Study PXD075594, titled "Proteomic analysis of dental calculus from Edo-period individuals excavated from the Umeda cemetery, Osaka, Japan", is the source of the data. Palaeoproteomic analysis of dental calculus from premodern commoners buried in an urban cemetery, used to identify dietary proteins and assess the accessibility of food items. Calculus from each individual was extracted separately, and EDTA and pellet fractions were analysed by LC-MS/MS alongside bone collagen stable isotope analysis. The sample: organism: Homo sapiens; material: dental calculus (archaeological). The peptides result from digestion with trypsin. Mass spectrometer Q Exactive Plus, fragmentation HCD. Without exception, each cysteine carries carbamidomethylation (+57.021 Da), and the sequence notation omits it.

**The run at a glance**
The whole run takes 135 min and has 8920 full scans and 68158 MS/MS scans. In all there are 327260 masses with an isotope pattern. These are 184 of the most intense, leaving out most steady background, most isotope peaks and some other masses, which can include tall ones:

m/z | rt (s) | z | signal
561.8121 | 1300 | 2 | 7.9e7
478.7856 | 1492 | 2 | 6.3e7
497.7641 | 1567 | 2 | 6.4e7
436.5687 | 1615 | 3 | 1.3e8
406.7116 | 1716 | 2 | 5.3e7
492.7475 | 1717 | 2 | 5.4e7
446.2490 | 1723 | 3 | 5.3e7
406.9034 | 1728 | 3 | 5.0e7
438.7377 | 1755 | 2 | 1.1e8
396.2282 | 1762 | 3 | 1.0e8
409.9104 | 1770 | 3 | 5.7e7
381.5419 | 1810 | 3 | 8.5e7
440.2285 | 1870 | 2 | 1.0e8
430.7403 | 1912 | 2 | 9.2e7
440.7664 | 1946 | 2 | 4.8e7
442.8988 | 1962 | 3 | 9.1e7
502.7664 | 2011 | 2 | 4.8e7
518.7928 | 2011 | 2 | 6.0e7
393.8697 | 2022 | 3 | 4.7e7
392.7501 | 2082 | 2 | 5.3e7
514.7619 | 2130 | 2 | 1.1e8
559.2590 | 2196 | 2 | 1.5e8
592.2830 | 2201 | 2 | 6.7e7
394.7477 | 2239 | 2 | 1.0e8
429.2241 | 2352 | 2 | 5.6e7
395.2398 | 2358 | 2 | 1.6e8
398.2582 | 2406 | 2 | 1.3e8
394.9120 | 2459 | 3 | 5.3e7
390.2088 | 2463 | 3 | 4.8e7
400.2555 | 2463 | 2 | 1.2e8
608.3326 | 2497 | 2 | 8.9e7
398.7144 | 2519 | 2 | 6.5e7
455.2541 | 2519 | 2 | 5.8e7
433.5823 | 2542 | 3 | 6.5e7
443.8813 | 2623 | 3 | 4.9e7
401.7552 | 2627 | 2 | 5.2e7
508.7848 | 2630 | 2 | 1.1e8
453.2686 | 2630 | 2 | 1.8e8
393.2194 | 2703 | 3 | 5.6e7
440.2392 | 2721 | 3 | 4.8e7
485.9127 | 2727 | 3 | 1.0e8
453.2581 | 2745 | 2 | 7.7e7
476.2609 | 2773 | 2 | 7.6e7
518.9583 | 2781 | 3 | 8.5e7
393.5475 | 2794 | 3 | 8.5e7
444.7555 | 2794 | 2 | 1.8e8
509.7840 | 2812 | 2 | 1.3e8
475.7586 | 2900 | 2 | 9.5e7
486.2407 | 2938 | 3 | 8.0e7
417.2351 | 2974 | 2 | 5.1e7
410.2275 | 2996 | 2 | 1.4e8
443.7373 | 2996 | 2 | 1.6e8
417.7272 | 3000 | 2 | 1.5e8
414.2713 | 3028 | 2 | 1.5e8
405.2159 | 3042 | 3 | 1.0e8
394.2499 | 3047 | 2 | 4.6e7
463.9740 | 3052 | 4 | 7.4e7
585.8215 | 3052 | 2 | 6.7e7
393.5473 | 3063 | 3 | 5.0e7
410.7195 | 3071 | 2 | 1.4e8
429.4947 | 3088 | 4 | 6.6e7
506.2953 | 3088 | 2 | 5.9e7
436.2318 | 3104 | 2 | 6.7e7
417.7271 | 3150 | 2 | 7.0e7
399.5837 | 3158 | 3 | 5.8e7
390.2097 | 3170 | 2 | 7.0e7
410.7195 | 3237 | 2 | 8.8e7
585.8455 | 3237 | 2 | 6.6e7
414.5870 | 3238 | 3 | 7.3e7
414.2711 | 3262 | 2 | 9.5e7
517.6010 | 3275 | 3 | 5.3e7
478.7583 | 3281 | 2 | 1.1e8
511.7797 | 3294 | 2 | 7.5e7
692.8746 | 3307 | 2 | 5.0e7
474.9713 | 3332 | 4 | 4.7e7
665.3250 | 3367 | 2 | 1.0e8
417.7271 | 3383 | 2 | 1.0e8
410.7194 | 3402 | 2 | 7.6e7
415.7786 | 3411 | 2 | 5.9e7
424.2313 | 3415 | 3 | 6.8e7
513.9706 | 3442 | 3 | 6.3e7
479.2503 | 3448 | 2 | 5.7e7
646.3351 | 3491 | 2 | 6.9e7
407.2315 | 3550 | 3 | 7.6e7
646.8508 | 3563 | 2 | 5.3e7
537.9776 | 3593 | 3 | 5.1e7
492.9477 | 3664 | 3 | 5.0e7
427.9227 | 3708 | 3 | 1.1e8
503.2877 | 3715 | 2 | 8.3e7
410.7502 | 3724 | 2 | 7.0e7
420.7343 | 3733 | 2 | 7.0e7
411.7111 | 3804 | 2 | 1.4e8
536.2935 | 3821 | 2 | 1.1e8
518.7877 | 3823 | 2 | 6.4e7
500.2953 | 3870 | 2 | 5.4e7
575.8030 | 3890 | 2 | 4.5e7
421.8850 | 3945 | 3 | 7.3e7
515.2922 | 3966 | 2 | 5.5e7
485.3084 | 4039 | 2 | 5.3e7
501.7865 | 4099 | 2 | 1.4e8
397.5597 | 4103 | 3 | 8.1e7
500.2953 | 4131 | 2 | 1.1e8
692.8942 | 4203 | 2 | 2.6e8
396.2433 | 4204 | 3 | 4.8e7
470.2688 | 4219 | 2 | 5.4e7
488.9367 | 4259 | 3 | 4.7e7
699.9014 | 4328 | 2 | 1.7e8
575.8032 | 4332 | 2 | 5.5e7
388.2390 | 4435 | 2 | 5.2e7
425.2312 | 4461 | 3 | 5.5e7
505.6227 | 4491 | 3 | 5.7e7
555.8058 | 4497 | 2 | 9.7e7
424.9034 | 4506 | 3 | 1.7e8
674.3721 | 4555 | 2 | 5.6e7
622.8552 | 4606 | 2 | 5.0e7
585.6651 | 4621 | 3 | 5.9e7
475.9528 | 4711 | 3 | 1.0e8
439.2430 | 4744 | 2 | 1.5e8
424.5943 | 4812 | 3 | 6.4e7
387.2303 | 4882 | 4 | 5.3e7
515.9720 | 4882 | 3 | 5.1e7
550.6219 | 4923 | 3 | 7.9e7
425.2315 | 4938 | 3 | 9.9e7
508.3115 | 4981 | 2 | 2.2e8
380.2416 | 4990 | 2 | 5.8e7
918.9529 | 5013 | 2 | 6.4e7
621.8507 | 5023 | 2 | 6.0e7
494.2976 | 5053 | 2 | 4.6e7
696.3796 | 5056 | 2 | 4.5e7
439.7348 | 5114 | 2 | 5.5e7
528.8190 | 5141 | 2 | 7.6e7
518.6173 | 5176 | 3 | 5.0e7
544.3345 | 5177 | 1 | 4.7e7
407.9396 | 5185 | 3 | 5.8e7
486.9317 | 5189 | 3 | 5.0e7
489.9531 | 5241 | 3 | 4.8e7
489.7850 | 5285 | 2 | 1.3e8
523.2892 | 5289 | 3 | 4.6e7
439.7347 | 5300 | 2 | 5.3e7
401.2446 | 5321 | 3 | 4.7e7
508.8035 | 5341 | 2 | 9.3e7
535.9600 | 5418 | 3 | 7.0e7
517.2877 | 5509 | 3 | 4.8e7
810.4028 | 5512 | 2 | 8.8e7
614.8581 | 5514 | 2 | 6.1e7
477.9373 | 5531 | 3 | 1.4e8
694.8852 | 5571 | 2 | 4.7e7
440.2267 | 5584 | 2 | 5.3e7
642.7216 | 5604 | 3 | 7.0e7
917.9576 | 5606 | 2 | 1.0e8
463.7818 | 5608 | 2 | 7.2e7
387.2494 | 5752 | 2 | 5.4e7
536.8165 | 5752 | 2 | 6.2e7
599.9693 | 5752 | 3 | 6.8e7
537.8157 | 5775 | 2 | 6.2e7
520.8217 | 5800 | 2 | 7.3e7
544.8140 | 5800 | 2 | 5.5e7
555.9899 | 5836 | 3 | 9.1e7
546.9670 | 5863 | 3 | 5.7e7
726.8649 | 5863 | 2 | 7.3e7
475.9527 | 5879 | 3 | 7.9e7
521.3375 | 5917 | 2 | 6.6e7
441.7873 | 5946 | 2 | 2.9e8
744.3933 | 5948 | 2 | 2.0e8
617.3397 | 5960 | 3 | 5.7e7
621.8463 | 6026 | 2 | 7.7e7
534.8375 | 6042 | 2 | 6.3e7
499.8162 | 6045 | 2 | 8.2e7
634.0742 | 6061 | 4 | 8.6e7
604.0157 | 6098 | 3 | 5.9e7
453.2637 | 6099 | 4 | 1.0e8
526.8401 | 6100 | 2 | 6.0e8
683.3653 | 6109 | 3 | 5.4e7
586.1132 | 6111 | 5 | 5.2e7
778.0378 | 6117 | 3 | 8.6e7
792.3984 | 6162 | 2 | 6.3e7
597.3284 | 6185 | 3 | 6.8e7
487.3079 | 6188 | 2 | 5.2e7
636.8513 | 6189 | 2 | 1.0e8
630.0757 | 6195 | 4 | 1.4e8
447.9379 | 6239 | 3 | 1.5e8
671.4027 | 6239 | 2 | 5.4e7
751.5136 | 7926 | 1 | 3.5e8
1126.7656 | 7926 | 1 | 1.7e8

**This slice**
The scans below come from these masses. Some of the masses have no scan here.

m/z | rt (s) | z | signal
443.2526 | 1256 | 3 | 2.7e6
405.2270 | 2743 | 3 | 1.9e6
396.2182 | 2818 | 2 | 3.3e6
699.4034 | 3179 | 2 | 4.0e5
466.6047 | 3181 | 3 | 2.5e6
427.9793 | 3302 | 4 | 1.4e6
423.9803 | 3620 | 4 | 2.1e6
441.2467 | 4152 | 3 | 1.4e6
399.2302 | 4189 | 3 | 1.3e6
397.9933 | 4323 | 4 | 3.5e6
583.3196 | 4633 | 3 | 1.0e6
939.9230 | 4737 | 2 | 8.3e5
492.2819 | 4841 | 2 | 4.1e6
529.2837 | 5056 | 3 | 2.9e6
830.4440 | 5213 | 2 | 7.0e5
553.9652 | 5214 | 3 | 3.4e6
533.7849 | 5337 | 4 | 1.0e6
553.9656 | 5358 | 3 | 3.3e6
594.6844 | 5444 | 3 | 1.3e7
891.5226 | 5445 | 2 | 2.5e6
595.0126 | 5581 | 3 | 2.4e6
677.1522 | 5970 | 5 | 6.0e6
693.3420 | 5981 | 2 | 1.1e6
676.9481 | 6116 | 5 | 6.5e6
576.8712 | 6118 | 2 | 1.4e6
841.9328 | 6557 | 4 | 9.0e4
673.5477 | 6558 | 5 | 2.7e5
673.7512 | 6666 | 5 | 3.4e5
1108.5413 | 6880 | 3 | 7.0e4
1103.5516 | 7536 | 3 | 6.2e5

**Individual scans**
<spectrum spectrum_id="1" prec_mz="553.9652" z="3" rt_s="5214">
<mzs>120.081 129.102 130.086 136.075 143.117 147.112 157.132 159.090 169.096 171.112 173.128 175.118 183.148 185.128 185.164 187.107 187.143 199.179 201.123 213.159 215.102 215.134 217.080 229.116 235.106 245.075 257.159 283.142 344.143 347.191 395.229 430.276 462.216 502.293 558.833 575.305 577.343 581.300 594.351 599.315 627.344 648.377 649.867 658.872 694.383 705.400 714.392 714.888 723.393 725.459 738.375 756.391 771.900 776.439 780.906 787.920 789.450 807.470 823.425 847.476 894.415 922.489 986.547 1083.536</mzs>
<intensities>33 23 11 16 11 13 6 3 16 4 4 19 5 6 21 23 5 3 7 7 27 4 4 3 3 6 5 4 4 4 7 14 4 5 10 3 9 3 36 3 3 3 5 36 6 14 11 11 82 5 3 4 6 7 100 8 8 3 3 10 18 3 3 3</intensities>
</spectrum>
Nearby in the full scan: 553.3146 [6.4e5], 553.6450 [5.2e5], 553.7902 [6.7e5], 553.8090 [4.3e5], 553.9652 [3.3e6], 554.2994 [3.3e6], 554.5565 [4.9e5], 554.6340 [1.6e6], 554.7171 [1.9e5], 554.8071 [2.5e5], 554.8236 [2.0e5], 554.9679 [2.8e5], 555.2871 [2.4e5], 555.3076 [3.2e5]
Possible identities:
- VDEEALRAAGAFGVVR, secure, 99%
Matched peaks: 120.08 -> F immonium; 157.13 -> internal AL-CO; 175.12 -> y1; 185.13 -> internal AL; 187.11 -> a2; 215.10 -> b2; 217.08 -> internal DE-CO; 245.08 -> internal DE; 257.16 -> y2-NH3; 344.14 -> b3; 430.28 -> y4; 502.29 -> y10²⁺; 558.83 -> y11²⁺; 577.34 -> y5; 594.35 -> y12²⁺; 648.38 -> y6; 649.87 -> y13-H2O²⁺; 658.87 -> y13²⁺; 705.40 -> y7; 714.39 -> y14-H2O²⁺; 714.89 -> y14-H2O²⁺ isotope; 723.39 -> y14²⁺; 771.90 -> y15-H2O²⁺; 776.44 -> y8; 780.91 -> y15²⁺; 847.48 -> y9; 986.55 -> y10-NH3; 1083.54 -> b11

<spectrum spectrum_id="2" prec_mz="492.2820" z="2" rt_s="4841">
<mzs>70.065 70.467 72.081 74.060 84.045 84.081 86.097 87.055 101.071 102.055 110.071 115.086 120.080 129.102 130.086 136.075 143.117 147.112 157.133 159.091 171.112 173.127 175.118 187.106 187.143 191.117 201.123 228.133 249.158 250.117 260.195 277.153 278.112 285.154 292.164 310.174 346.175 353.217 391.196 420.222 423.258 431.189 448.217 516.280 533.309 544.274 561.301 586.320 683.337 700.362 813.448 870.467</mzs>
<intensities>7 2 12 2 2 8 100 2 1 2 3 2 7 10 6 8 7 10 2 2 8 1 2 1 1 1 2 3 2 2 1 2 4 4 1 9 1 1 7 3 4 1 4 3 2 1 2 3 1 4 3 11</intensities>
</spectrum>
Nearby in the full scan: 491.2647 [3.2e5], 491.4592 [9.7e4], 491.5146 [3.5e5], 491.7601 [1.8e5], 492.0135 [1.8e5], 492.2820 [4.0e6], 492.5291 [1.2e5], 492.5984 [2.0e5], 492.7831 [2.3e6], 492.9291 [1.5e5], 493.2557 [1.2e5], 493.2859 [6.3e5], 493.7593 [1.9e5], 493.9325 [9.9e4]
Possible identities:
- LGLNYLYK, secure, 99%
Matched peaks: 84.08 -> K-NH3 immonium; 86.10 -> L/I immonium; 87.06 -> N immonium; 129.10 -> y1-H2O; 130.09 -> y1-NH3; 136.08 -> Y immonium; 143.12 -> a2; 147.11 -> y1; 171.11 -> b2; 228.13 -> internal LN; 249.16 -> internal YL-CO; 250.12 -> internal NY-CO; 277.15 -> internal YL; 278.11 -> internal NY; 285.15 -> y4-NH3²⁺; 292.16 -> y2-H2O; 310.17 -> y2; 391.20 -> internal LNY; 423.26 -> y3; 448.22 -> internal GLNY; 533.31 -> a5; 544.27 -> b5-NH3; 561.30 -> b5; 586.32 -> y4; 683.34 -> y5-NH3; 700.36 -> y5; 813.45 -> y6; 870.47 -> y7

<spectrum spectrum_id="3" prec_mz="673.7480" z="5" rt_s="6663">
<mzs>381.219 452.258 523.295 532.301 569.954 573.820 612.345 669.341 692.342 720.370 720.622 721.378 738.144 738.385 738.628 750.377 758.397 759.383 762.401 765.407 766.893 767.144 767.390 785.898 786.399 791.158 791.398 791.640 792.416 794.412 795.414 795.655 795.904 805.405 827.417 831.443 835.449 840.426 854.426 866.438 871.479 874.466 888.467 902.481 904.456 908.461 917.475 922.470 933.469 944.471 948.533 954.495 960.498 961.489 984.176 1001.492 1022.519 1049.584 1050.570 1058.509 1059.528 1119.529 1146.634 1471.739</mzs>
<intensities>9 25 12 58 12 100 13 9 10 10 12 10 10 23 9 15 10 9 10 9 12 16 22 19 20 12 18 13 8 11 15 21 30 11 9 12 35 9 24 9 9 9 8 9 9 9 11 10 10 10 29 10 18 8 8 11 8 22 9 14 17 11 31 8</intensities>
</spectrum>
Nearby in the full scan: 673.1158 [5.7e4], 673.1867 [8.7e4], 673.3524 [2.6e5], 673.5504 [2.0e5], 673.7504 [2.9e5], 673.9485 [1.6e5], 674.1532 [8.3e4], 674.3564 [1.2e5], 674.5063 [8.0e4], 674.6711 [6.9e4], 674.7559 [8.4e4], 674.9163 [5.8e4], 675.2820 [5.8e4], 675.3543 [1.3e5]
Possible identities:
- ALN[+0.9840]DALGIERGLMTTVHAYTGDQRLVDAPHK at M+1, favoured, 75%
- ALNDALGIERGLMTTVHAYTGDQRLVDAPHK at M+2, outside chance, 15%
Matched peaks (top candidate): 381.22 -> y3; 452.26 -> y4; 523.30 -> y9-H2O²⁺; 532.30 -> y9²⁺; 569.95 -> y15³⁺; 669.34 -> b13-H2O²⁺; 750.38 -> y13²⁺; 785.90 -> y14²⁺; 786.40 -> y14²⁺ isotope; 854.43 -> y15²⁺; 922.47 -> y25³⁺

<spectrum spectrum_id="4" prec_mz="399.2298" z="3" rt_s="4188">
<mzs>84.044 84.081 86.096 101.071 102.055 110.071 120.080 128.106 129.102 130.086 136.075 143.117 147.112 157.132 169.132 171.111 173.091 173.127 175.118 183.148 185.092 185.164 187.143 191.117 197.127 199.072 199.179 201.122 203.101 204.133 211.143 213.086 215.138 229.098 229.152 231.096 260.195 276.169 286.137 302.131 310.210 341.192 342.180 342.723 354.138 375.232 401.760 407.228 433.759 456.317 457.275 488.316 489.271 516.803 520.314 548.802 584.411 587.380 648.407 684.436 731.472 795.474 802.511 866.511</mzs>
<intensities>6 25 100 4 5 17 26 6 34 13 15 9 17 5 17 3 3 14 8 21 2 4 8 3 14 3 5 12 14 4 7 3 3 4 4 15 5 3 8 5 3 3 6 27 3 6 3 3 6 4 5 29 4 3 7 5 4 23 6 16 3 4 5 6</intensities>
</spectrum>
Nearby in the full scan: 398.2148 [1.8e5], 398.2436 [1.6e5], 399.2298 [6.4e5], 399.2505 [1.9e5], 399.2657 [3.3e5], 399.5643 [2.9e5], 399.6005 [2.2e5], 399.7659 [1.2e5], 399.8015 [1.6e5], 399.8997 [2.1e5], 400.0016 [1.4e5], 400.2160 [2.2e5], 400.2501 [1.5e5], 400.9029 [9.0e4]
Possible identities:
- VTEAFKLM[+15.9949]LK, favoured, 70%
- VTEAFKIM[+15.9949]LK, outside chance, 30%
Matched peaks (top candidate): 84.04 -> E-H2O immonium; 84.08 -> K-NH3 immonium; 86.10 -> L/I immonium; 102.06 -> E immonium; 120.08 -> F immonium; 129.10 -> y1-H2O; 130.09 -> y1-NH3; 147.11 -> y1; 173.13 -> a2; 201.12 -> b2; 260.20 -> y2; 302.13 -> internal TEA; 401.76 -> y7-CH4SO²⁺; 407.23 -> y3; 433.76 -> y7²⁺; 456.32 -> y4-CH4SO; 489.27 -> y8-H2O²⁺; 516.80 -> y9-CH4SO²⁺; 520.31 -> y4; 548.80 -> y9²⁺; 584.41 -> y5-CH4SO; 648.41 -> y5; 731.47 -> y6-CH4SO; 795.47 -> y6; 802.51 -> y7-CH4SO; 866.51 -> y7

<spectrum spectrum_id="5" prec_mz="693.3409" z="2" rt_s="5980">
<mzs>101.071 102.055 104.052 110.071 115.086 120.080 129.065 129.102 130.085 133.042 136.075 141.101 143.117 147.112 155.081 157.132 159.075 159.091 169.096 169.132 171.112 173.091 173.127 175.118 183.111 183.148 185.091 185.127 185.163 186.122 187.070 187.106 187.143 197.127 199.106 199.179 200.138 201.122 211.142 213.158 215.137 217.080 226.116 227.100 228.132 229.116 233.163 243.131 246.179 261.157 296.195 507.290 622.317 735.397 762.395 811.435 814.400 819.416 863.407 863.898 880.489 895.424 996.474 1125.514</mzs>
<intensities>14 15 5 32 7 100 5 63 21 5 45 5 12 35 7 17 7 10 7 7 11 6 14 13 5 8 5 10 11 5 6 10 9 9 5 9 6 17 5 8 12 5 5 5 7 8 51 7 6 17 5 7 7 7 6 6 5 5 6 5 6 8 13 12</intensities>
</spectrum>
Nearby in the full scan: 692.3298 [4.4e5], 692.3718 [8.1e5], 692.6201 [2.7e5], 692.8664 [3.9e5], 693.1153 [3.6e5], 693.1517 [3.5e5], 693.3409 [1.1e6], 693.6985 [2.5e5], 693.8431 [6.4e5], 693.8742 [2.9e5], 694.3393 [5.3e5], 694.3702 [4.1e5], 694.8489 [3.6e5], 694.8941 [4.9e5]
Possible identities:
- FLETCLDNFVK, secure, 99%
Matched peaks: 102.06 -> E immonium; 120.08 -> F immonium; 129.10 -> y1-H2O; 130.09 -> y1-NH3; 133.04 -> C(cam) immonium; 147.11 -> y1; 233.16 -> a2; 246.18 -> y2; 261.16 -> b2; 507.29 -> y4; 622.32 -> y5; 735.40 -> y6; 895.42 -> y7; 996.47 -> y8; 1125.51 -> y9

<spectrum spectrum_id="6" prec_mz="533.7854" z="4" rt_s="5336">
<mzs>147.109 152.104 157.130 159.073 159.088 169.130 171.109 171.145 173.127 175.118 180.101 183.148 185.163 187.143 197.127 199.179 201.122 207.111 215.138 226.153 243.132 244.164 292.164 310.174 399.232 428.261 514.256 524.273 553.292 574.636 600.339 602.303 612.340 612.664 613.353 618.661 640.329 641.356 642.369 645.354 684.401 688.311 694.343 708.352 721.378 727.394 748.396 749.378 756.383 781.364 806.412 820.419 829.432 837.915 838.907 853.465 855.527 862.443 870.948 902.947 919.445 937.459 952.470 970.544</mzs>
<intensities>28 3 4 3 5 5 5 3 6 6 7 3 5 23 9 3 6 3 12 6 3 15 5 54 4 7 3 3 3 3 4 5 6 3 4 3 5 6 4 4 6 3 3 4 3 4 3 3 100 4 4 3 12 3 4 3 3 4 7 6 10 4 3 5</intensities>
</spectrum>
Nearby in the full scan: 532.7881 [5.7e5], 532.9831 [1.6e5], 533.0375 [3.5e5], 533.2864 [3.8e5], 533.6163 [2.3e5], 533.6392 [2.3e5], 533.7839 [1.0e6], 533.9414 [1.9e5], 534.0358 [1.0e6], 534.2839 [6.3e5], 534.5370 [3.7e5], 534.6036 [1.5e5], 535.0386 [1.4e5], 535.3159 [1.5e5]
Possible identities:
- LTLM[+15.9949]SESLRN[+0.9840]DGRIWVPK, favoured, 80%
Matched peaks: 147.11 -> y1; 159.09 -> W immonium; 187.14 -> a2; 197.13 -> b2-H2O; 215.14 -> b2; 226.15 -> y2-H2O; 244.16 -> y2; 428.26 -> y7²⁺; 524.27 -> b9²⁺; 553.29 -> y14³⁺; 602.30 -> y15³⁺; 612.34 -> y10-H2O²⁺; 820.42 -> y14-H2O²⁺; 829.43 -> y14²⁺; 870.95 -> y15-CH4SO²⁺; 902.95 -> y15²⁺; 970.54 -> y8

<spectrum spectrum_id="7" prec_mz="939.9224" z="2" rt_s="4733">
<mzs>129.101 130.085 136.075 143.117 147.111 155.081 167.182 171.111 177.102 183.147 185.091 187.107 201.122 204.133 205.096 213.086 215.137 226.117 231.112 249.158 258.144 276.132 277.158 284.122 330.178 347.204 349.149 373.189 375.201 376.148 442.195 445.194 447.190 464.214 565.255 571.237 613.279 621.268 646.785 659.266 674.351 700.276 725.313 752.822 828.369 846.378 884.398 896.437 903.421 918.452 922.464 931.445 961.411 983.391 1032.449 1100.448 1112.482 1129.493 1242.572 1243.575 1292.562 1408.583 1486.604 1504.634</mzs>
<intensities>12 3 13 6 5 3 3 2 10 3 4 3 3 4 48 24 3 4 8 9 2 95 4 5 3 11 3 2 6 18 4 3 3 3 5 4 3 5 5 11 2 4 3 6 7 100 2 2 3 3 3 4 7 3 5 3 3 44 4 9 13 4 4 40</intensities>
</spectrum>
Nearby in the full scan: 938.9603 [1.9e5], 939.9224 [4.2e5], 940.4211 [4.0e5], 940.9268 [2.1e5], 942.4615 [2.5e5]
Possible identities:
- GFAVPDYPADPQTDEEK, secure, 99%
Matched peaks: 129.10 -> y1-H2O; 130.09 -> y1-NH3; 136.08 -> Y immonium; 143.12 -> internal AV-CO; 147.11 -> y1; 171.11 -> internal AV; 177.10 -> a2; 185.09 -> internal PD-CO; 205.10 -> b2; 213.09 -> internal PD; 226.12 -> internal PQ; 258.14 -> y2-H2O; 276.13 -> b3; 284.12 -> internal PAD; 347.20 -> a4; 375.20 -> b4; 376.15 -> internal PDY; 565.26 -> y10²⁺; 571.24 -> internal PQTDE; 621.27 -> y5; 646.79 -> y11²⁺; 659.27 -> internal PDYPAD; 700.28 -> internal PQTDEE; 752.82 -> y13²⁺; 828.37 -> y7-H2O; 846.38 -> y7; 961.41 -> y8; 1032.45 -> y9; 1112.48 -> y10-NH3; 1129.49 -> y10; 1292.56 -> y11; 1486.60 -> y13-H2O; 1504.63 -> y13

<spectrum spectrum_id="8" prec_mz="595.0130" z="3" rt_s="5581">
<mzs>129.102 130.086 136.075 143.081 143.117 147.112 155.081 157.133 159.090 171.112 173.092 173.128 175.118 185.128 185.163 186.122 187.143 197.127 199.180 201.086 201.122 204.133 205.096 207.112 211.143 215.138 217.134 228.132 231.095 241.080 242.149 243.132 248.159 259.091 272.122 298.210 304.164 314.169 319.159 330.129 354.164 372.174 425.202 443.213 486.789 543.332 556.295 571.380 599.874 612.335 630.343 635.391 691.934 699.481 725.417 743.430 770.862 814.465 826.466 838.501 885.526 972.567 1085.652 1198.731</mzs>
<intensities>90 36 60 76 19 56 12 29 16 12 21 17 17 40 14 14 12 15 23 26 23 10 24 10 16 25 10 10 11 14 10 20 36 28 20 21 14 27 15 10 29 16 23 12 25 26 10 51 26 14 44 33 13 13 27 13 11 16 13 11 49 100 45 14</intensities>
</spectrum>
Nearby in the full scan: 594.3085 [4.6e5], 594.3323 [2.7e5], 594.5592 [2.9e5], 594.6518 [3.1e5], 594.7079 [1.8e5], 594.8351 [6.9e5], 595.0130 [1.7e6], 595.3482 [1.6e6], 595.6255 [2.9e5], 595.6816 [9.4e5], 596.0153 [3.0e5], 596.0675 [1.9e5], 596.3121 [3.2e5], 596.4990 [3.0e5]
Possible identities:
- AAEELALISGQ[+0.9840]KPLITK, probable, 95%
Matched peaks: 129.10 -> y1-H2O; 130.09 -> y1-NH3; 143.08 -> b2; 147.11 -> y1; 248.16 -> y2; 272.12 -> b3; 298.21 -> internal LAL; 314.17 -> internal ELA; 330.13 -> internal AEE; 354.16 -> internal EEL-H2O; 372.17 -> internal EEL; 443.21 -> internal AEEL; 486.79 -> y9²⁺; 543.33 -> y10²⁺; 571.38 -> y5; 599.87 -> y11²⁺; 635.39 -> y12²⁺; 691.93 -> y13²⁺; 699.48 -> y6; 885.53 -> y8; 972.57 -> y9; 1085.65 -> y10; 1198.73 -> y11

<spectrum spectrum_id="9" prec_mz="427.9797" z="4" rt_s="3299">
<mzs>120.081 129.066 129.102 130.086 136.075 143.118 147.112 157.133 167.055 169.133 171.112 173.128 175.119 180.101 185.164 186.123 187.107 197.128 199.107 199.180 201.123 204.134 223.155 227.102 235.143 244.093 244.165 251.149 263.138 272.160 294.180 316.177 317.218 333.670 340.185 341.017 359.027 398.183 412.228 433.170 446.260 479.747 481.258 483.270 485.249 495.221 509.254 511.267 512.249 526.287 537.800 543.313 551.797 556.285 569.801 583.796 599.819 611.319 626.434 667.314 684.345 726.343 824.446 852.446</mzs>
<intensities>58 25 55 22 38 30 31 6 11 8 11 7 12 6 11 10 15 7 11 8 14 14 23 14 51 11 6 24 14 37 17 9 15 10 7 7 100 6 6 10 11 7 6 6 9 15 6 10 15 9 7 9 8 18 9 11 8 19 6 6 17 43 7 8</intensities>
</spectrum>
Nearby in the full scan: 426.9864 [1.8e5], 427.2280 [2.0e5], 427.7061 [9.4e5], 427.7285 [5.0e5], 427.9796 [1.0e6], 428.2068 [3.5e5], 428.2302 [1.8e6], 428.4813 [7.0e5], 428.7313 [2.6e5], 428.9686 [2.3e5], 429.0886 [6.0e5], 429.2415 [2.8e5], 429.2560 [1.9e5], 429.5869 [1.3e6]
Possible identities:
- HLM[+15.9949]LFSGRAHPELGK, secure, 99%
Matched peaks: 120.08 -> F immonium; 129.10 -> y1-H2O; 130.09 -> y1-NH3; 147.11 -> y1; 186.12 -> y2-H2O; 187.11 -> y2-NH3; 204.13 -> y2; 223.16 -> a2; 251.15 -> b2; 272.16 -> y5²⁺; 317.22 -> y3; 340.19 -> internal PEL; 398.18 -> b3; 446.26 -> y4; 479.75 -> b8²⁺; 483.27 -> a4; 511.27 -> b4; 526.29 -> y10²⁺; 543.31 -> y5; 583.80 -> b10²⁺; 599.82 -> y11²⁺

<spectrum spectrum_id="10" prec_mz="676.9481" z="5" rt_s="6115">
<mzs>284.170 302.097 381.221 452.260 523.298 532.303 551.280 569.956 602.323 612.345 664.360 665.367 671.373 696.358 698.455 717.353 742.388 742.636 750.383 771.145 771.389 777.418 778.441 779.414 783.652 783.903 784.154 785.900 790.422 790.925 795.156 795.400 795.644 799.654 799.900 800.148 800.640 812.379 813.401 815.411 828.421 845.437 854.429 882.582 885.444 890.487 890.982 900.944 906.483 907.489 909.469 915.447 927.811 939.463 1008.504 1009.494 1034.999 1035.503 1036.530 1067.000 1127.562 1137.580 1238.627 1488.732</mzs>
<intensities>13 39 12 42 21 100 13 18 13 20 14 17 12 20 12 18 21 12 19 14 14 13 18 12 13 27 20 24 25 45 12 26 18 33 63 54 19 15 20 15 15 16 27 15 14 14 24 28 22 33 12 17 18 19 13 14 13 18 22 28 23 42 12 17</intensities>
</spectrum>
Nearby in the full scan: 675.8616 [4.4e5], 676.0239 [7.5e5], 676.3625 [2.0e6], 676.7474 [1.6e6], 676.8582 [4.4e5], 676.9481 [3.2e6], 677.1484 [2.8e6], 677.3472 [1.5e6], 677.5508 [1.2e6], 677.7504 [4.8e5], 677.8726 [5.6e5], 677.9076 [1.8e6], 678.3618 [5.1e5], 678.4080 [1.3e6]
Possible identities:
- ALN[+0.9840]DALGIERGLM[+15.9949]TTVHAYTGDQRLVDAPHK at M+1, favoured, 65%
- ALNDALGIERGLM[+15.9949]TTVHAYTGDQRLVDAPHK at M+2, outside chance, 25%
Matched peaks (top candidate): 284.17 -> y2; 302.10 -> internal N[+0.9840]DA; 381.22 -> y3; 452.26 -> y4; 523.30 -> y9-H2O²⁺; 532.30 -> y9²⁺; 569.96 -> y15³⁺; 750.38 -> y13²⁺; 785.90 -> y14²⁺; 828.42 -> b16-NH3²⁺; 854.43 -> y15²⁺; 927.81 -> y25³⁺

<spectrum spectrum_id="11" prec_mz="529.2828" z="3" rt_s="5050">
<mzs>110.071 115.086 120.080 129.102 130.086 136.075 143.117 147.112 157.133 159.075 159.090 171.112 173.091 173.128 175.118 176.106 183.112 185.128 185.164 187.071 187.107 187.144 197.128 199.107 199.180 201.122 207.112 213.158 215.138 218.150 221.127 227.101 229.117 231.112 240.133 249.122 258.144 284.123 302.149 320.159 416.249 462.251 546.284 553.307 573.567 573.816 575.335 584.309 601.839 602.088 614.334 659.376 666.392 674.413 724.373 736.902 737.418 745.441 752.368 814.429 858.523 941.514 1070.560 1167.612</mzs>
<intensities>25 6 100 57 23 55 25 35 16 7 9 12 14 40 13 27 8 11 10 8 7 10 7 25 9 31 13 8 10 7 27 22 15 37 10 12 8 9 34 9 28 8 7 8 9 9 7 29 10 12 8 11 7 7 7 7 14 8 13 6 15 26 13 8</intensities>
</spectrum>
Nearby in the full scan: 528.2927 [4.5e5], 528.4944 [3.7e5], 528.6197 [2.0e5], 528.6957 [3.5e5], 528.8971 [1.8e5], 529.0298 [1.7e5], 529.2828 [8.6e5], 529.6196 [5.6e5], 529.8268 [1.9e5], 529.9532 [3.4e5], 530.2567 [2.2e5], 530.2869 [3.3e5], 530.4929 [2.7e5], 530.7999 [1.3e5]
Possible identities:
- FTAVPEGFALHPTAK, secure, 99%
Matched peaks: 110.07 -> H immonium; 120.08 -> F immonium; 129.10 -> y1-H2O; 130.09 -> y1-NH3; 143.12 -> internal AV-CO; 147.11 -> y1; 157.13 -> internal AL-CO; 159.08 -> internal EG-CO; 171.11 -> internal AV; 173.09 -> internal TA; 185.13 -> internal AL; 187.07 -> internal EG; 197.13 -> internal VP; 199.11 -> internal PT; 201.12 -> y2-NH3; 218.15 -> y2; 221.13 -> a2; 227.10 -> internal PE; 231.11 -> b2-H2O; 249.12 -> b2; 284.12 -> internal PEG; 302.15 -> b3-H2O; 320.16 -> b3; 416.25 -> y4; 553.31 -> y5; 584.31 -> y11²⁺; 666.39 -> y6; 941.51 -> y9; 1070.56 -> y10; 1167.61 -> y11

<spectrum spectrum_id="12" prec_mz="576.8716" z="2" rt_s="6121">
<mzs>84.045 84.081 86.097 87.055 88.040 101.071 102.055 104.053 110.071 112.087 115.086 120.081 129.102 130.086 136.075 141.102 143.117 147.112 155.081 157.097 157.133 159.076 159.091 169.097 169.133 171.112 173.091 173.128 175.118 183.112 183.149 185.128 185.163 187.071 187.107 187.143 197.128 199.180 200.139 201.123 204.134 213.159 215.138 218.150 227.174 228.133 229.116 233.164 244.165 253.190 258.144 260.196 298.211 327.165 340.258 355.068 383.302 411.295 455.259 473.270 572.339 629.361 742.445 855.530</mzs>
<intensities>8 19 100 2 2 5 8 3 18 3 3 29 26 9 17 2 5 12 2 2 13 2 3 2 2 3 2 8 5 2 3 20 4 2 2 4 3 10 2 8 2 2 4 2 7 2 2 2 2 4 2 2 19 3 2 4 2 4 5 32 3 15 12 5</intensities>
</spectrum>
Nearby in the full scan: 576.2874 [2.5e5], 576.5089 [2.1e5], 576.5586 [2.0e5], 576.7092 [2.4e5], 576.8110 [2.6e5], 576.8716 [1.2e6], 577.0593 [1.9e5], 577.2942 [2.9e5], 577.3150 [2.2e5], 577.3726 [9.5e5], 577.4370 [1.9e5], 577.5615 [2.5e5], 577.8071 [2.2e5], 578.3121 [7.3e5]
Possible identities:
- ALLLLGVPGTAK, secure, 99%
Matched peaks: 84.08 -> K-NH3 immonium; 86.10 -> L/I immonium; 129.10 -> y1-H2O; 130.09 -> y1-NH3; 143.12 -> internal LG-CO; 147.11 -> y1; 155.08 -> internal PG; 157.10 -> internal GV; 157.13 -> a2; 159.08 -> internal GT; 169.13 -> internal VP-CO; 171.11 -> internal LG; 173.09 -> internal TA; 185.13 -> b2; 197.13 -> internal VP; 199.18 -> internal LL-CO; 200.14 -> y2-H2O; 201.12 -> y2-NH3; 218.15 -> y2; 227.17 -> internal LL; 298.21 -> b3; 327.17 -> internal PGTA; 340.26 -> internal LLL; 383.30 -> a4; 411.30 -> b4; 455.26 -> y5-H2O; 473.27 -> y5; 572.34 -> y6; 629.36 -> y7; 742.45 -> y8; 855.53 -> y9

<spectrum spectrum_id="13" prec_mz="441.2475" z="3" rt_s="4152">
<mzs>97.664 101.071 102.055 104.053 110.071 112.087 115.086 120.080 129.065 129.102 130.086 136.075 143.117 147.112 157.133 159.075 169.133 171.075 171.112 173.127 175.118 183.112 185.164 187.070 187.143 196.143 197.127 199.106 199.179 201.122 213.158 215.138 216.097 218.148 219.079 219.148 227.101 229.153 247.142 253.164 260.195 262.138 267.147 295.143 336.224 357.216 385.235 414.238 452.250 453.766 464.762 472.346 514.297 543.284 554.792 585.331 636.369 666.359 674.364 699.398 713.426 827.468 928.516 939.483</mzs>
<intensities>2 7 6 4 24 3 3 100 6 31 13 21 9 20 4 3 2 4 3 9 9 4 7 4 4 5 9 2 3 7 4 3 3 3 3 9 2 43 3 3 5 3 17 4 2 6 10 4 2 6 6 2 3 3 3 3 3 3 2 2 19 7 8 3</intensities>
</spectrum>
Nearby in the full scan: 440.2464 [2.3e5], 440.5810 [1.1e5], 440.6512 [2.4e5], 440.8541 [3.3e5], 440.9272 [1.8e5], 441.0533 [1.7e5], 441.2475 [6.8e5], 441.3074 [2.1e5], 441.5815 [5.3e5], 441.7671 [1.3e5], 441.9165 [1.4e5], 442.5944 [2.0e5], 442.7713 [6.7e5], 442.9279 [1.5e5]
Possible identities:
- FFVTNPERLAK, secure, 99%
Matched peaks: 102.06 -> E immonium; 112.09 -> R-NH3 immonium; 120.08 -> F immonium; 129.10 -> y1-H2O; 130.09 -> y1-NH3; 147.11 -> y1; 199.11 -> internal PE-CO; 201.12 -> y2-NH3; 216.10 -> internal TN; 218.15 -> y2; 219.15 -> internal FV-CO; 227.10 -> internal PE; 247.14 -> internal FV; 267.15 -> a2; 295.14 -> b2; 357.22 -> y6²⁺; 414.24 -> y7²⁺; 464.76 -> y8²⁺; 514.30 -> y9²⁺; 713.43 -> y6; 827.47 -> y7; 928.52 -> y8

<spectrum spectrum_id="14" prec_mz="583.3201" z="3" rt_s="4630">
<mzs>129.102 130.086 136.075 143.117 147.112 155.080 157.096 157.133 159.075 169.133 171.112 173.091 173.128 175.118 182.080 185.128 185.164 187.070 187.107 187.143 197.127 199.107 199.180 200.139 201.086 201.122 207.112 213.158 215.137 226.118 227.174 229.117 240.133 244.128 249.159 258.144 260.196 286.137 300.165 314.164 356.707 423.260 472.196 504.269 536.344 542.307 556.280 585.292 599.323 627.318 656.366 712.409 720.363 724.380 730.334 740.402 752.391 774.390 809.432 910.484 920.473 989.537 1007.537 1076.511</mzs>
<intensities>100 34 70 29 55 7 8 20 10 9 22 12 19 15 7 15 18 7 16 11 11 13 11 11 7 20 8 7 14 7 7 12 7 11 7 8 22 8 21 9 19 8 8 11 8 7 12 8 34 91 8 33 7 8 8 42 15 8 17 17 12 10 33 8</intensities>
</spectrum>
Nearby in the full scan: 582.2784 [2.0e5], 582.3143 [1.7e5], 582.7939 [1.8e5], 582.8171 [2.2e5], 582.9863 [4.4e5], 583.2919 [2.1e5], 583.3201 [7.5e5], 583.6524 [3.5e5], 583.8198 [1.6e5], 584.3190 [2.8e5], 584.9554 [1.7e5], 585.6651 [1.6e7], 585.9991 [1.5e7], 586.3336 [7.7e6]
Possible identities:
- AVDRNAIPTGTDLYLK at M+1, secure, 99%
Matched peaks: 129.10 -> y1-H2O; 130.09 -> y1-NH3; 136.08 -> Y immonium; 143.12 -> a2; 147.11 -> y1; 157.13 -> internal AI-CO; 159.08 -> internal TG; 171.11 -> b2; 185.13 -> internal AI; 199.11 -> internal PT; 201.12 -> internal DL-CO; 229.12 -> internal DL; 258.14 -> a3; 260.20 -> y2; 286.14 -> b3; 314.16 -> b6²⁺; 423.26 -> y3; 504.27 -> y9²⁺; 536.34 -> y4; 556.28 -> b5; 599.32 -> a6; 627.32 -> b6; 712.41 -> a7; 740.40 -> b7; 809.43 -> y7; 910.48 -> y8; 1007.54 -> y9

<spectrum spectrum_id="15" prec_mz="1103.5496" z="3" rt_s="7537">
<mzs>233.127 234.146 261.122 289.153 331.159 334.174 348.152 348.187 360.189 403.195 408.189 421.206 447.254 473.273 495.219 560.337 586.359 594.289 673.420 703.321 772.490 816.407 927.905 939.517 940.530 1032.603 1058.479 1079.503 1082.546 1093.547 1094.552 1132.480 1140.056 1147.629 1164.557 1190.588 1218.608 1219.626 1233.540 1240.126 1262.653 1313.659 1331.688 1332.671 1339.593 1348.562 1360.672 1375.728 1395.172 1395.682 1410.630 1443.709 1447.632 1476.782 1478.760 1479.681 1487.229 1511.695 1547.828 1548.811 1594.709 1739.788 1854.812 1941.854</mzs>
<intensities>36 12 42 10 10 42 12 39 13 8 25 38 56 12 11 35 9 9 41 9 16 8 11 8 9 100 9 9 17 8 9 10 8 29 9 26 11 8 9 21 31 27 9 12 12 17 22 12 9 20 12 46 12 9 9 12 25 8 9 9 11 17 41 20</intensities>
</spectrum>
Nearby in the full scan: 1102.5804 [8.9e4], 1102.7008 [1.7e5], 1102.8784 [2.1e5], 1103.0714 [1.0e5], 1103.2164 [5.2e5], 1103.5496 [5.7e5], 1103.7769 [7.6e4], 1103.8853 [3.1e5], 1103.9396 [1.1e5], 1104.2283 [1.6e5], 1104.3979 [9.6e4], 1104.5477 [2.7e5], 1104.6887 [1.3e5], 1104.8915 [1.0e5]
Possible identities:
- GYISPYFVTDAERMEATLDDPYVLIVNSK at M+2, secure, 99%
Matched peaks: 233.13 -> internal PY-CO; 234.15 -> y2; 261.12 -> internal PY; 331.16 -> y3-NH3; 334.17 -> b3; 348.15 -> internal SPY; 348.19 -> y3; 360.19 -> internal PYV; 403.20 -> b4-H2O; 408.19 -> internal PYF; 421.21 -> b4; 447.25 -> y4; 473.27 -> internal PYVL; 495.22 -> internal SPYF; 560.34 -> y5; 586.36 -> internal PYVLI; 673.42 -> y6; 772.49 -> y7; 1032.60 -> y9; 1082.55 -> y19²⁺; 1140.06 -> y20²⁺; 1147.63 -> y10; 1190.59 -> y21²⁺; 1240.13 -> y22²⁺; 1262.65 -> y11; 1313.66 -> y23²⁺; 1375.73 -> y12; 1395.17 -> y24²⁺; 1395.68 -> y24²⁺ isotope; 1443.71 -> y25²⁺; 1476.78 -> y13; 1487.23 -> y26²⁺; 1547.83 -> y14

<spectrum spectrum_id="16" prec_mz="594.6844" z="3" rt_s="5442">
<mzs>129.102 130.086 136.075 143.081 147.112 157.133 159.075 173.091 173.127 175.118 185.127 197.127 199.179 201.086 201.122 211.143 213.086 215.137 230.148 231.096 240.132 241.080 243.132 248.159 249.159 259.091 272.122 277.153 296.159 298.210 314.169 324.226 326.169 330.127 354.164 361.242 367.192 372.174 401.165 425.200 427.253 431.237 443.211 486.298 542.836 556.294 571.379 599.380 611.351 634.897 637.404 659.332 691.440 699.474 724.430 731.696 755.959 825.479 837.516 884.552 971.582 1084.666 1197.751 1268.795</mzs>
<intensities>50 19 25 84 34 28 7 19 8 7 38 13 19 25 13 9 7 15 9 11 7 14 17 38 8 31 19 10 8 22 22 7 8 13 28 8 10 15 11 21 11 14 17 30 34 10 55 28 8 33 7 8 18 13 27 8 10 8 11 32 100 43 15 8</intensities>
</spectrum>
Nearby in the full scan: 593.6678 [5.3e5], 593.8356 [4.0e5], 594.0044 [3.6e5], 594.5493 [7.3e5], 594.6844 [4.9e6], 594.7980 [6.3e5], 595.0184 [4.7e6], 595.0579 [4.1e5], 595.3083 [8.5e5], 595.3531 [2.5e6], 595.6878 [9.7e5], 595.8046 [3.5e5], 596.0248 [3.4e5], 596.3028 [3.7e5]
Relative to scan 8, the neutral mass is about 0.99 Da lighter. Recurring here: scan 8's b2, b3, y1, y2, y5 and y6. Shifted by that mass, divided by the ion's charge: that scan's y8 to 884.55, y9 to 971.58, y9²⁺ to 486.30, y10 to 1084.67, y10²⁺ to 542.84.
Possible identities:
- AAEELALISGQKPLITK, secure, 99%
Matched peaks: 129.10 -> y1-H2O; 130.09 -> y1-NH3; 143.08 -> b2; 147.11 -> y1; 157.13 -> internal LA-CO; 173.09 -> internal AE-CO; 173.13 -> internal IS-CO; 185.13 -> internal LA; 197.13 -> internal IT-H2O; 201.09 -> internal AE; 201.12 -> internal IS; 211.14 -> internal PL; 215.14 -> internal IT; 230.15 -> y2-H2O; 231.10 -> internal EE-CO; 241.08 -> internal EE-H2O; 243.13 -> internal EL; 248.16 -> y2; 259.09 -> internal EE; 272.12 -> b3; 296.16 -> internal ELA-H2O; 298.21 -> internal LAL; 314.17 -> internal ELA; 324.23 -> internal PLI; 330.13 -> internal AEE; 354.16 -> internal EEL-H2O; 361.24 -> y3; 372.17 -> internal EEL; 401.17 -> b4; 427.25 -> internal ELAL; 443.21 -> internal AEEL; 486.30 -> y9²⁺; 542.84 -> y10²⁺; 571.38 -> y5; 599.38 -> y11²⁺; 634.90 -> y12²⁺; 691.44 -> y13²⁺; 699.47 -> y6; 755.96 -> y14²⁺; 884.55 -> y8; 971.58 -> y9; 1084.67 -> y10; 1197.75 -> y11; 1268.80 -> y12

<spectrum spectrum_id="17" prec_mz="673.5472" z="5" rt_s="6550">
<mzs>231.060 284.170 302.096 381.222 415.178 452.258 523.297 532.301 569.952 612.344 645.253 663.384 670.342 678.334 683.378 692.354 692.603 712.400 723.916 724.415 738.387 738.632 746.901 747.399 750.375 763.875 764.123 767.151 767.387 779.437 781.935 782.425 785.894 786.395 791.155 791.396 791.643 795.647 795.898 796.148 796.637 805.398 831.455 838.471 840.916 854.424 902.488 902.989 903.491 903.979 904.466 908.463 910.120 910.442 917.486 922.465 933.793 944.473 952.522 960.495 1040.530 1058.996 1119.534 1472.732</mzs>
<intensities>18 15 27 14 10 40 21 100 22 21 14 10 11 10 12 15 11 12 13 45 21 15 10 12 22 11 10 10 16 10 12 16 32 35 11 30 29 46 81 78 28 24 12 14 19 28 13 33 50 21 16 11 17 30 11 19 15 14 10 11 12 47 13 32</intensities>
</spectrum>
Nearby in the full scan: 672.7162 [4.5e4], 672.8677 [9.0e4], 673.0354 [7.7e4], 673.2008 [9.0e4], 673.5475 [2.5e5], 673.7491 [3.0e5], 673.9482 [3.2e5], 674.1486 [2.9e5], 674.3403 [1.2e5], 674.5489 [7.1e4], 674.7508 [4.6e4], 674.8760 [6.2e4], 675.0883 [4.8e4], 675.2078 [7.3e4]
Possible identities:
- ALN[+0.9840]DALGIERGLMTTVHAYTGDQRLVDAPHK, probable, 90%
Matched peaks: 284.17 -> y2; 302.10 -> internal N[+0.9840]DA; 381.22 -> y3; 415.18 -> b4; 452.26 -> y4; 523.30 -> y9-H2O²⁺; 532.30 -> y9²⁺; 569.95 -> y15³⁺; 670.34 -> y18³⁺; 750.38 -> y13²⁺; 779.44 -> y7; 785.89 -> y14²⁺; 786.40 -> y14²⁺ isotope; 854.42 -> y15²⁺; 922.47 -> y25³⁺

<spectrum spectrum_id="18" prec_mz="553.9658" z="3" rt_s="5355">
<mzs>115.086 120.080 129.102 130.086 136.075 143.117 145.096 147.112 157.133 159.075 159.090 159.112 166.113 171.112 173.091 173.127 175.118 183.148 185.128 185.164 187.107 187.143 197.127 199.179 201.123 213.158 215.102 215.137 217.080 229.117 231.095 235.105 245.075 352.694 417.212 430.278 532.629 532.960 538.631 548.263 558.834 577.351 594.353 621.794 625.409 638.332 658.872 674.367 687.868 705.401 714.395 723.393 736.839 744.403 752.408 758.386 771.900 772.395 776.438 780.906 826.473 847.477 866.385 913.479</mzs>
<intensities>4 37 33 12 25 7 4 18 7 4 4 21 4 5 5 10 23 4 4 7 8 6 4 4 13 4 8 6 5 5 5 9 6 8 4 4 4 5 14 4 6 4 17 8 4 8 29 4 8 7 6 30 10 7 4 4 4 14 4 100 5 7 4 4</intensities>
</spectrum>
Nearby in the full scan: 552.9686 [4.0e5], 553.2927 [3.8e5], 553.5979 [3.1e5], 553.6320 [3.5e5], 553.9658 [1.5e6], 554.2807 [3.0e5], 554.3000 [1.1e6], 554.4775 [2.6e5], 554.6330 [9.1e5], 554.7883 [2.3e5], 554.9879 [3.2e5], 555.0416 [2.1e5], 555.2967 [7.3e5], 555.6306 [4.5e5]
The same precursor as scan 1, but 2 min later. Shared peaks include that scan's y7, y8, y9, y11²⁺, y12²⁺, y13²⁺, y14²⁺ and y15²⁺.
Possible identities:
- VDEEALRAAGAFGVVR, secure, 99%
Matched peaks: 120.08 -> F immonium; 157.13 -> internal AL-CO; 175.12 -> y1; 185.13 -> internal AL; 187.11 -> a2; 215.10 -> b2; 217.08 -> internal DE-CO; 245.08 -> internal DE; 430.28 -> y4; 558.83 -> y11²⁺; 594.35 -> y12²⁺; 658.87 -> y13²⁺; 705.40 -> y7; 714.40 -> y14-H2O²⁺; 723.39 -> y14²⁺; 771.90 -> y15-H2O²⁺; 772.40 -> y15-NH3²⁺; 776.44 -> y8; 780.91 -> y15²⁺; 847.48 -> y9

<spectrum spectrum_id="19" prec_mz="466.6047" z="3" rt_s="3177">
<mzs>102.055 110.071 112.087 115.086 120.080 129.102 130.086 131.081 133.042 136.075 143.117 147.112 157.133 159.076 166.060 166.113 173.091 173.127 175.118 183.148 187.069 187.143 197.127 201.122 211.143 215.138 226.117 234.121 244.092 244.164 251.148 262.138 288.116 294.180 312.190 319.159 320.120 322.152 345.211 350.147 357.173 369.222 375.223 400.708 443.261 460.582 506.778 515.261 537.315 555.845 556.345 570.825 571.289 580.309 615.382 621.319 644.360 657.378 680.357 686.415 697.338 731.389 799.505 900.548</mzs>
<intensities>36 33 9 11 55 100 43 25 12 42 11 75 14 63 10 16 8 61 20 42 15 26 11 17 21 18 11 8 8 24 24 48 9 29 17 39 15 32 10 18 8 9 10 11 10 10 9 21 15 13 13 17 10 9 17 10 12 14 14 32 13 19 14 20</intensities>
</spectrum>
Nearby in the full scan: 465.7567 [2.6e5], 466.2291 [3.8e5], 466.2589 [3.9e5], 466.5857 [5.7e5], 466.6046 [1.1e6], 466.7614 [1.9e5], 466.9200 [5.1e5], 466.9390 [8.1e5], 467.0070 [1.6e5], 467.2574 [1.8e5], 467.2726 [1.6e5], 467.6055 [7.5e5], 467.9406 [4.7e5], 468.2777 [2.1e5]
Possible identities:
- TGEPLTIAAAKTPK, secure, 99%
Matched peaks: 102.06 -> E immonium; 129.10 -> y1-H2O; 130.09 -> y1-NH3; 131.08 -> a2; 147.11 -> y1; 159.08 -> b2; 244.16 -> y2; 288.12 -> b3; 294.18 -> internal PLT-H2O; 312.19 -> internal PLT; 345.21 -> y3; 555.85 -> y11²⁺; 556.35 -> y11²⁺ isotope; 615.38 -> y6; 686.42 -> y7; 799.51 -> y8; 900.55 -> y9

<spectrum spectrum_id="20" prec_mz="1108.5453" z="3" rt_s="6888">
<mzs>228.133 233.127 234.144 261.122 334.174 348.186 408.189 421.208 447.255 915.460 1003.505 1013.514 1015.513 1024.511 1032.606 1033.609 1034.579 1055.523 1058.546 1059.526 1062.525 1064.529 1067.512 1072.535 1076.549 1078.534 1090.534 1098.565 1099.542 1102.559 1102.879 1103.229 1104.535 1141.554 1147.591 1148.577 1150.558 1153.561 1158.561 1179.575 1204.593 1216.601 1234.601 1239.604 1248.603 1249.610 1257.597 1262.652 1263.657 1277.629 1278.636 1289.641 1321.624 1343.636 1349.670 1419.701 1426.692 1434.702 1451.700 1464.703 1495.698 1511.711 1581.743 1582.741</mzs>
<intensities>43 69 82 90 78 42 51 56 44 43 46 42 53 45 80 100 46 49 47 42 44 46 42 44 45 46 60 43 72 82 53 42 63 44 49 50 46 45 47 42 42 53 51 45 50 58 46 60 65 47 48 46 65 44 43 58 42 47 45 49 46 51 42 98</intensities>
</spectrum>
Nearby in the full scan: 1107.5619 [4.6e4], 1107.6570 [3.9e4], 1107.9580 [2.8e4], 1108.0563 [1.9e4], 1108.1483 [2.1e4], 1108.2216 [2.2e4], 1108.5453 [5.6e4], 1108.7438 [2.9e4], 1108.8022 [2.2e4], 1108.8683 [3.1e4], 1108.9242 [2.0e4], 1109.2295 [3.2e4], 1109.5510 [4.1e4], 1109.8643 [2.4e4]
Possible identities:
- GYISPYFVTDAERM[+15.9949]EATLDDPYVLIVNSK at M+1, probable, 85%
Matched peaks: 234.14 -> y2; 334.17 -> b3; 348.19 -> y3; 421.21 -> b4; 447.26 -> y4; 1032.61 -> y9; 1033.61 -> y9 isotope; 1058.55 -> y19-CH4SO²⁺; 1090.53 -> y19²⁺; 1239.60 -> y22-NH3²⁺; 1262.65 -> y11; 1263.66 -> y11 isotope; 1419.70 -> y25-CH4SO²⁺; 1451.70 -> y25²⁺; 1582.74 -> b14-CH4SO

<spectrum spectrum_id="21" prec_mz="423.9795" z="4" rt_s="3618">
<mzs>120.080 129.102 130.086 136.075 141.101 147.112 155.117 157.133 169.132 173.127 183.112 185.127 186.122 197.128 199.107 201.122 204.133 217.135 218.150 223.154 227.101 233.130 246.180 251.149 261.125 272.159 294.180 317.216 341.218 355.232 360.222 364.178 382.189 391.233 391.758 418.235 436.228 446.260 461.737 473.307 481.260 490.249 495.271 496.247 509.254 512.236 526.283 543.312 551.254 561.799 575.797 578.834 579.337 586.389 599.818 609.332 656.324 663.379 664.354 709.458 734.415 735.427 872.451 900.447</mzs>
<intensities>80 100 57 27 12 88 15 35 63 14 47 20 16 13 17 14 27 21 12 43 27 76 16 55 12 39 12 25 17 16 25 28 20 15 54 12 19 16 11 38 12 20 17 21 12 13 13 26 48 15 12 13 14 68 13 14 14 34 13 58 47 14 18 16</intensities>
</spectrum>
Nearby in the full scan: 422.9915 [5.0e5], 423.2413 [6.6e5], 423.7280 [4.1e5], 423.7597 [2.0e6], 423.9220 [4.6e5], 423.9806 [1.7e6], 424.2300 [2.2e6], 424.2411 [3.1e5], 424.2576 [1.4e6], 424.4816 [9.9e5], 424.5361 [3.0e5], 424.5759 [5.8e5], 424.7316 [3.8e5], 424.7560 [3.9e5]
Against scan 9, this peptide measures about 16.00 Da lighter. Recurring here: that scan's y1, y2, y3, y4, y5, y5²⁺, y10²⁺ and y11²⁺. Shifted by that mass, divided by the ion's charge: scan 9's b3 to 382.19, b4 to 495.27, b10²⁺ to 575.80.
Possible identities:
- HLMLFSGRAHPELGK, secure, 99%
Matched peaks: 120.08 -> F immonium; 129.10 -> y1-H2O; 130.09 -> y1-NH3; 147.11 -> y1; 186.12 -> y2-H2O; 204.13 -> y2; 223.15 -> a2; 251.15 -> b2; 272.16 -> y5²⁺; 317.22 -> y3; 364.18 -> b3-H2O; 382.19 -> b3; 446.26 -> y4; 495.27 -> b4; 526.28 -> y10²⁺; 543.31 -> y5; 575.80 -> b10²⁺; 599.82 -> y11²⁺

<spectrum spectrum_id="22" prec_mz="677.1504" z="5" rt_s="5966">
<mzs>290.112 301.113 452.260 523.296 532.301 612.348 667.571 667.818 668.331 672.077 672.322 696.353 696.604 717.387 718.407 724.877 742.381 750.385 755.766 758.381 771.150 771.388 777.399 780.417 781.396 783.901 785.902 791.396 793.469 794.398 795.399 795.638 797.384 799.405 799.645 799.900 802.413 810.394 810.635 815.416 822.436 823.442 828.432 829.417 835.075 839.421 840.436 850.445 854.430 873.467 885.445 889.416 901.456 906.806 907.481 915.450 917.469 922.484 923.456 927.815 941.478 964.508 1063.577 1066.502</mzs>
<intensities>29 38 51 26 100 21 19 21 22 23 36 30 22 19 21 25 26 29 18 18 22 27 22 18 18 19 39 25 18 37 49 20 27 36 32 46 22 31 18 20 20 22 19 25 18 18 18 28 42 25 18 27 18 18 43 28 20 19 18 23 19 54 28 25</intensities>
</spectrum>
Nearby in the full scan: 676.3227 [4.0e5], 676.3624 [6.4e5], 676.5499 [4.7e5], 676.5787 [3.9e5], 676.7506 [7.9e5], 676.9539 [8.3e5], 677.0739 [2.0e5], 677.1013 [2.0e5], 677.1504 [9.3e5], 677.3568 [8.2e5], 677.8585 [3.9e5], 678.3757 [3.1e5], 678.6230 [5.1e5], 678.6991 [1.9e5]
Possible identities:
- ALNDALGIERGLM[+15.9949]TTVHAYTGDQRLVDAPHK at M+3, favoured, 75%
- ALN[+0.9840]DALGIERGLM[+15.9949]TTVHAYTGDQRLVDAPHK at M+2, outside chance, 15%
Matched peaks (top candidate): 301.11 -> internal NDA; 452.26 -> y4; 523.30 -> y9-H2O²⁺; 532.30 -> y9²⁺; 612.35 -> b12²⁺; 750.39 -> y13²⁺; 777.40 -> y14-NH3²⁺; 785.90 -> y14²⁺; 815.42 -> b23³⁺; 854.43 -> y15²⁺; 927.82 -> y25³⁺

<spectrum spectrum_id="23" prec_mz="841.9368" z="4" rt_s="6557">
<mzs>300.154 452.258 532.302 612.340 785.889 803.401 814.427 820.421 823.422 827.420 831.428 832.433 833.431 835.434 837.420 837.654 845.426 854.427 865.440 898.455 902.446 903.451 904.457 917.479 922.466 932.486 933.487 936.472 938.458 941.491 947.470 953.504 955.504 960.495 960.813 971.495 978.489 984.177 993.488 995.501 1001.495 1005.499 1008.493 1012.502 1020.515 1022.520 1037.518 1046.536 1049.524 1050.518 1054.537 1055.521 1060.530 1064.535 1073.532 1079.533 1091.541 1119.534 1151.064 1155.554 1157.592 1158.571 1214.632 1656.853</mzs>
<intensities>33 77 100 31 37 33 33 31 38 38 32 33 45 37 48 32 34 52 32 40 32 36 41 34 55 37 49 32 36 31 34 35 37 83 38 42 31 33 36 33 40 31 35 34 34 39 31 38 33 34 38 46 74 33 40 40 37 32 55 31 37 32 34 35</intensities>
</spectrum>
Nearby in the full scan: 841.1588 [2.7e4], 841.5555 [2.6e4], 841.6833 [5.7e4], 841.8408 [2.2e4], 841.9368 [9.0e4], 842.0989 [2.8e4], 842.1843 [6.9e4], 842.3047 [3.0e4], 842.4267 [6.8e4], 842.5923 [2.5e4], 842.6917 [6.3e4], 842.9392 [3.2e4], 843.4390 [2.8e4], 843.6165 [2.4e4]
Possible identities:
- ALNDALGIERGLMTTVHAYTGDQRLVDAPHK at M+2, probable, 85%
Matched peaks: 300.15 -> internal DAL; 452.26 -> y4; 532.30 -> y9²⁺; 612.34 -> b12²⁺; 785.89 -> y14²⁺; 845.43 -> y15-H2O²⁺; 854.43 -> y15²⁺; 903.45 -> y24³⁺; 922.47 -> y25³⁺; 932.49 -> b18²⁺; 1005.50 -> b19-NH3²⁺; 1055.52 -> b20-H2O²⁺; 1064.54 -> b20²⁺

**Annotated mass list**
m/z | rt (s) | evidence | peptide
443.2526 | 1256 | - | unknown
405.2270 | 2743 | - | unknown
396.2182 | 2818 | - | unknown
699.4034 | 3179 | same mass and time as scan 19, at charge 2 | TGEPLTIAAAKTPK
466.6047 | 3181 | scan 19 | TGEPLTIAAAKTPK
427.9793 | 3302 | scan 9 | HLM[+15.9949]LFSGRAHPELGK
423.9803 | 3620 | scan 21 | HLMLFSGRAHPELGK
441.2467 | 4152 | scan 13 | FFVTNPERLAK
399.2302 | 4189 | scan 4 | VTEAFKLM[+15.9949]LK (I or L uncertain)
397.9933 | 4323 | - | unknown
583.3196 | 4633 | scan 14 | AVDRNAIPTGTDLYLK at M+1
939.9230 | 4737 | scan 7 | GFAVPDYPADPQTDEEK
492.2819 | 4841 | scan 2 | LGLNYLYK
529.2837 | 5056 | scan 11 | FTAVPEGFALHPTAK
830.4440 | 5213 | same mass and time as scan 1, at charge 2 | VDEEALRAAGAFGVVR
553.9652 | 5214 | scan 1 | VDEEALRAAGAFGVVR
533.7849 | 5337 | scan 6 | LTLM[+15.9949]SESLRN[+0.9840]DGRIWVPK (uncertain)
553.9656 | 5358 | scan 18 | VDEEALRAAGAFGVVR
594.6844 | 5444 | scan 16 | AAEELALISGQKPLITK
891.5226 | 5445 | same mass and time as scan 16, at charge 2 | AAEELALISGQKPLITK
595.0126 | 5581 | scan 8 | AAEELALISGQ[+0.9840]KPLITK
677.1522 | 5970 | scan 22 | ALNDALGIERGLM[+15.9949]TTVHAYTGDQRLVDAPHK at M+3 (uncertain)
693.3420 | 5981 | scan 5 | FLETCLDNFVK
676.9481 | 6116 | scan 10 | ALN[+0.9840]DALGIERGLM[+15.9949]TTVHAYTGDQRLVDAPHK at M+1 (uncertain)
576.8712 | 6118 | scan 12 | ALLLLGVPGTAK
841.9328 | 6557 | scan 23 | ALNDALGIERGLMTTVHAYTGDQRLVDAPHK at M+2
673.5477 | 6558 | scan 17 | ALN[+0.9840]DALGIERGLMTTVHAYTGDQRLVDAPHK
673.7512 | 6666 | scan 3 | ALN[+0.9840]DALGIERGLMTTVHAYTGDQRLVDAPHK at M+1 (uncertain)
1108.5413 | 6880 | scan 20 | GYISPYFVTDAERM[+15.9949]EATLDDPYVLIVNSK at M+1
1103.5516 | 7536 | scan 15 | GYISPYFVTDAERMEATLDDPYVLIVNSK at M+2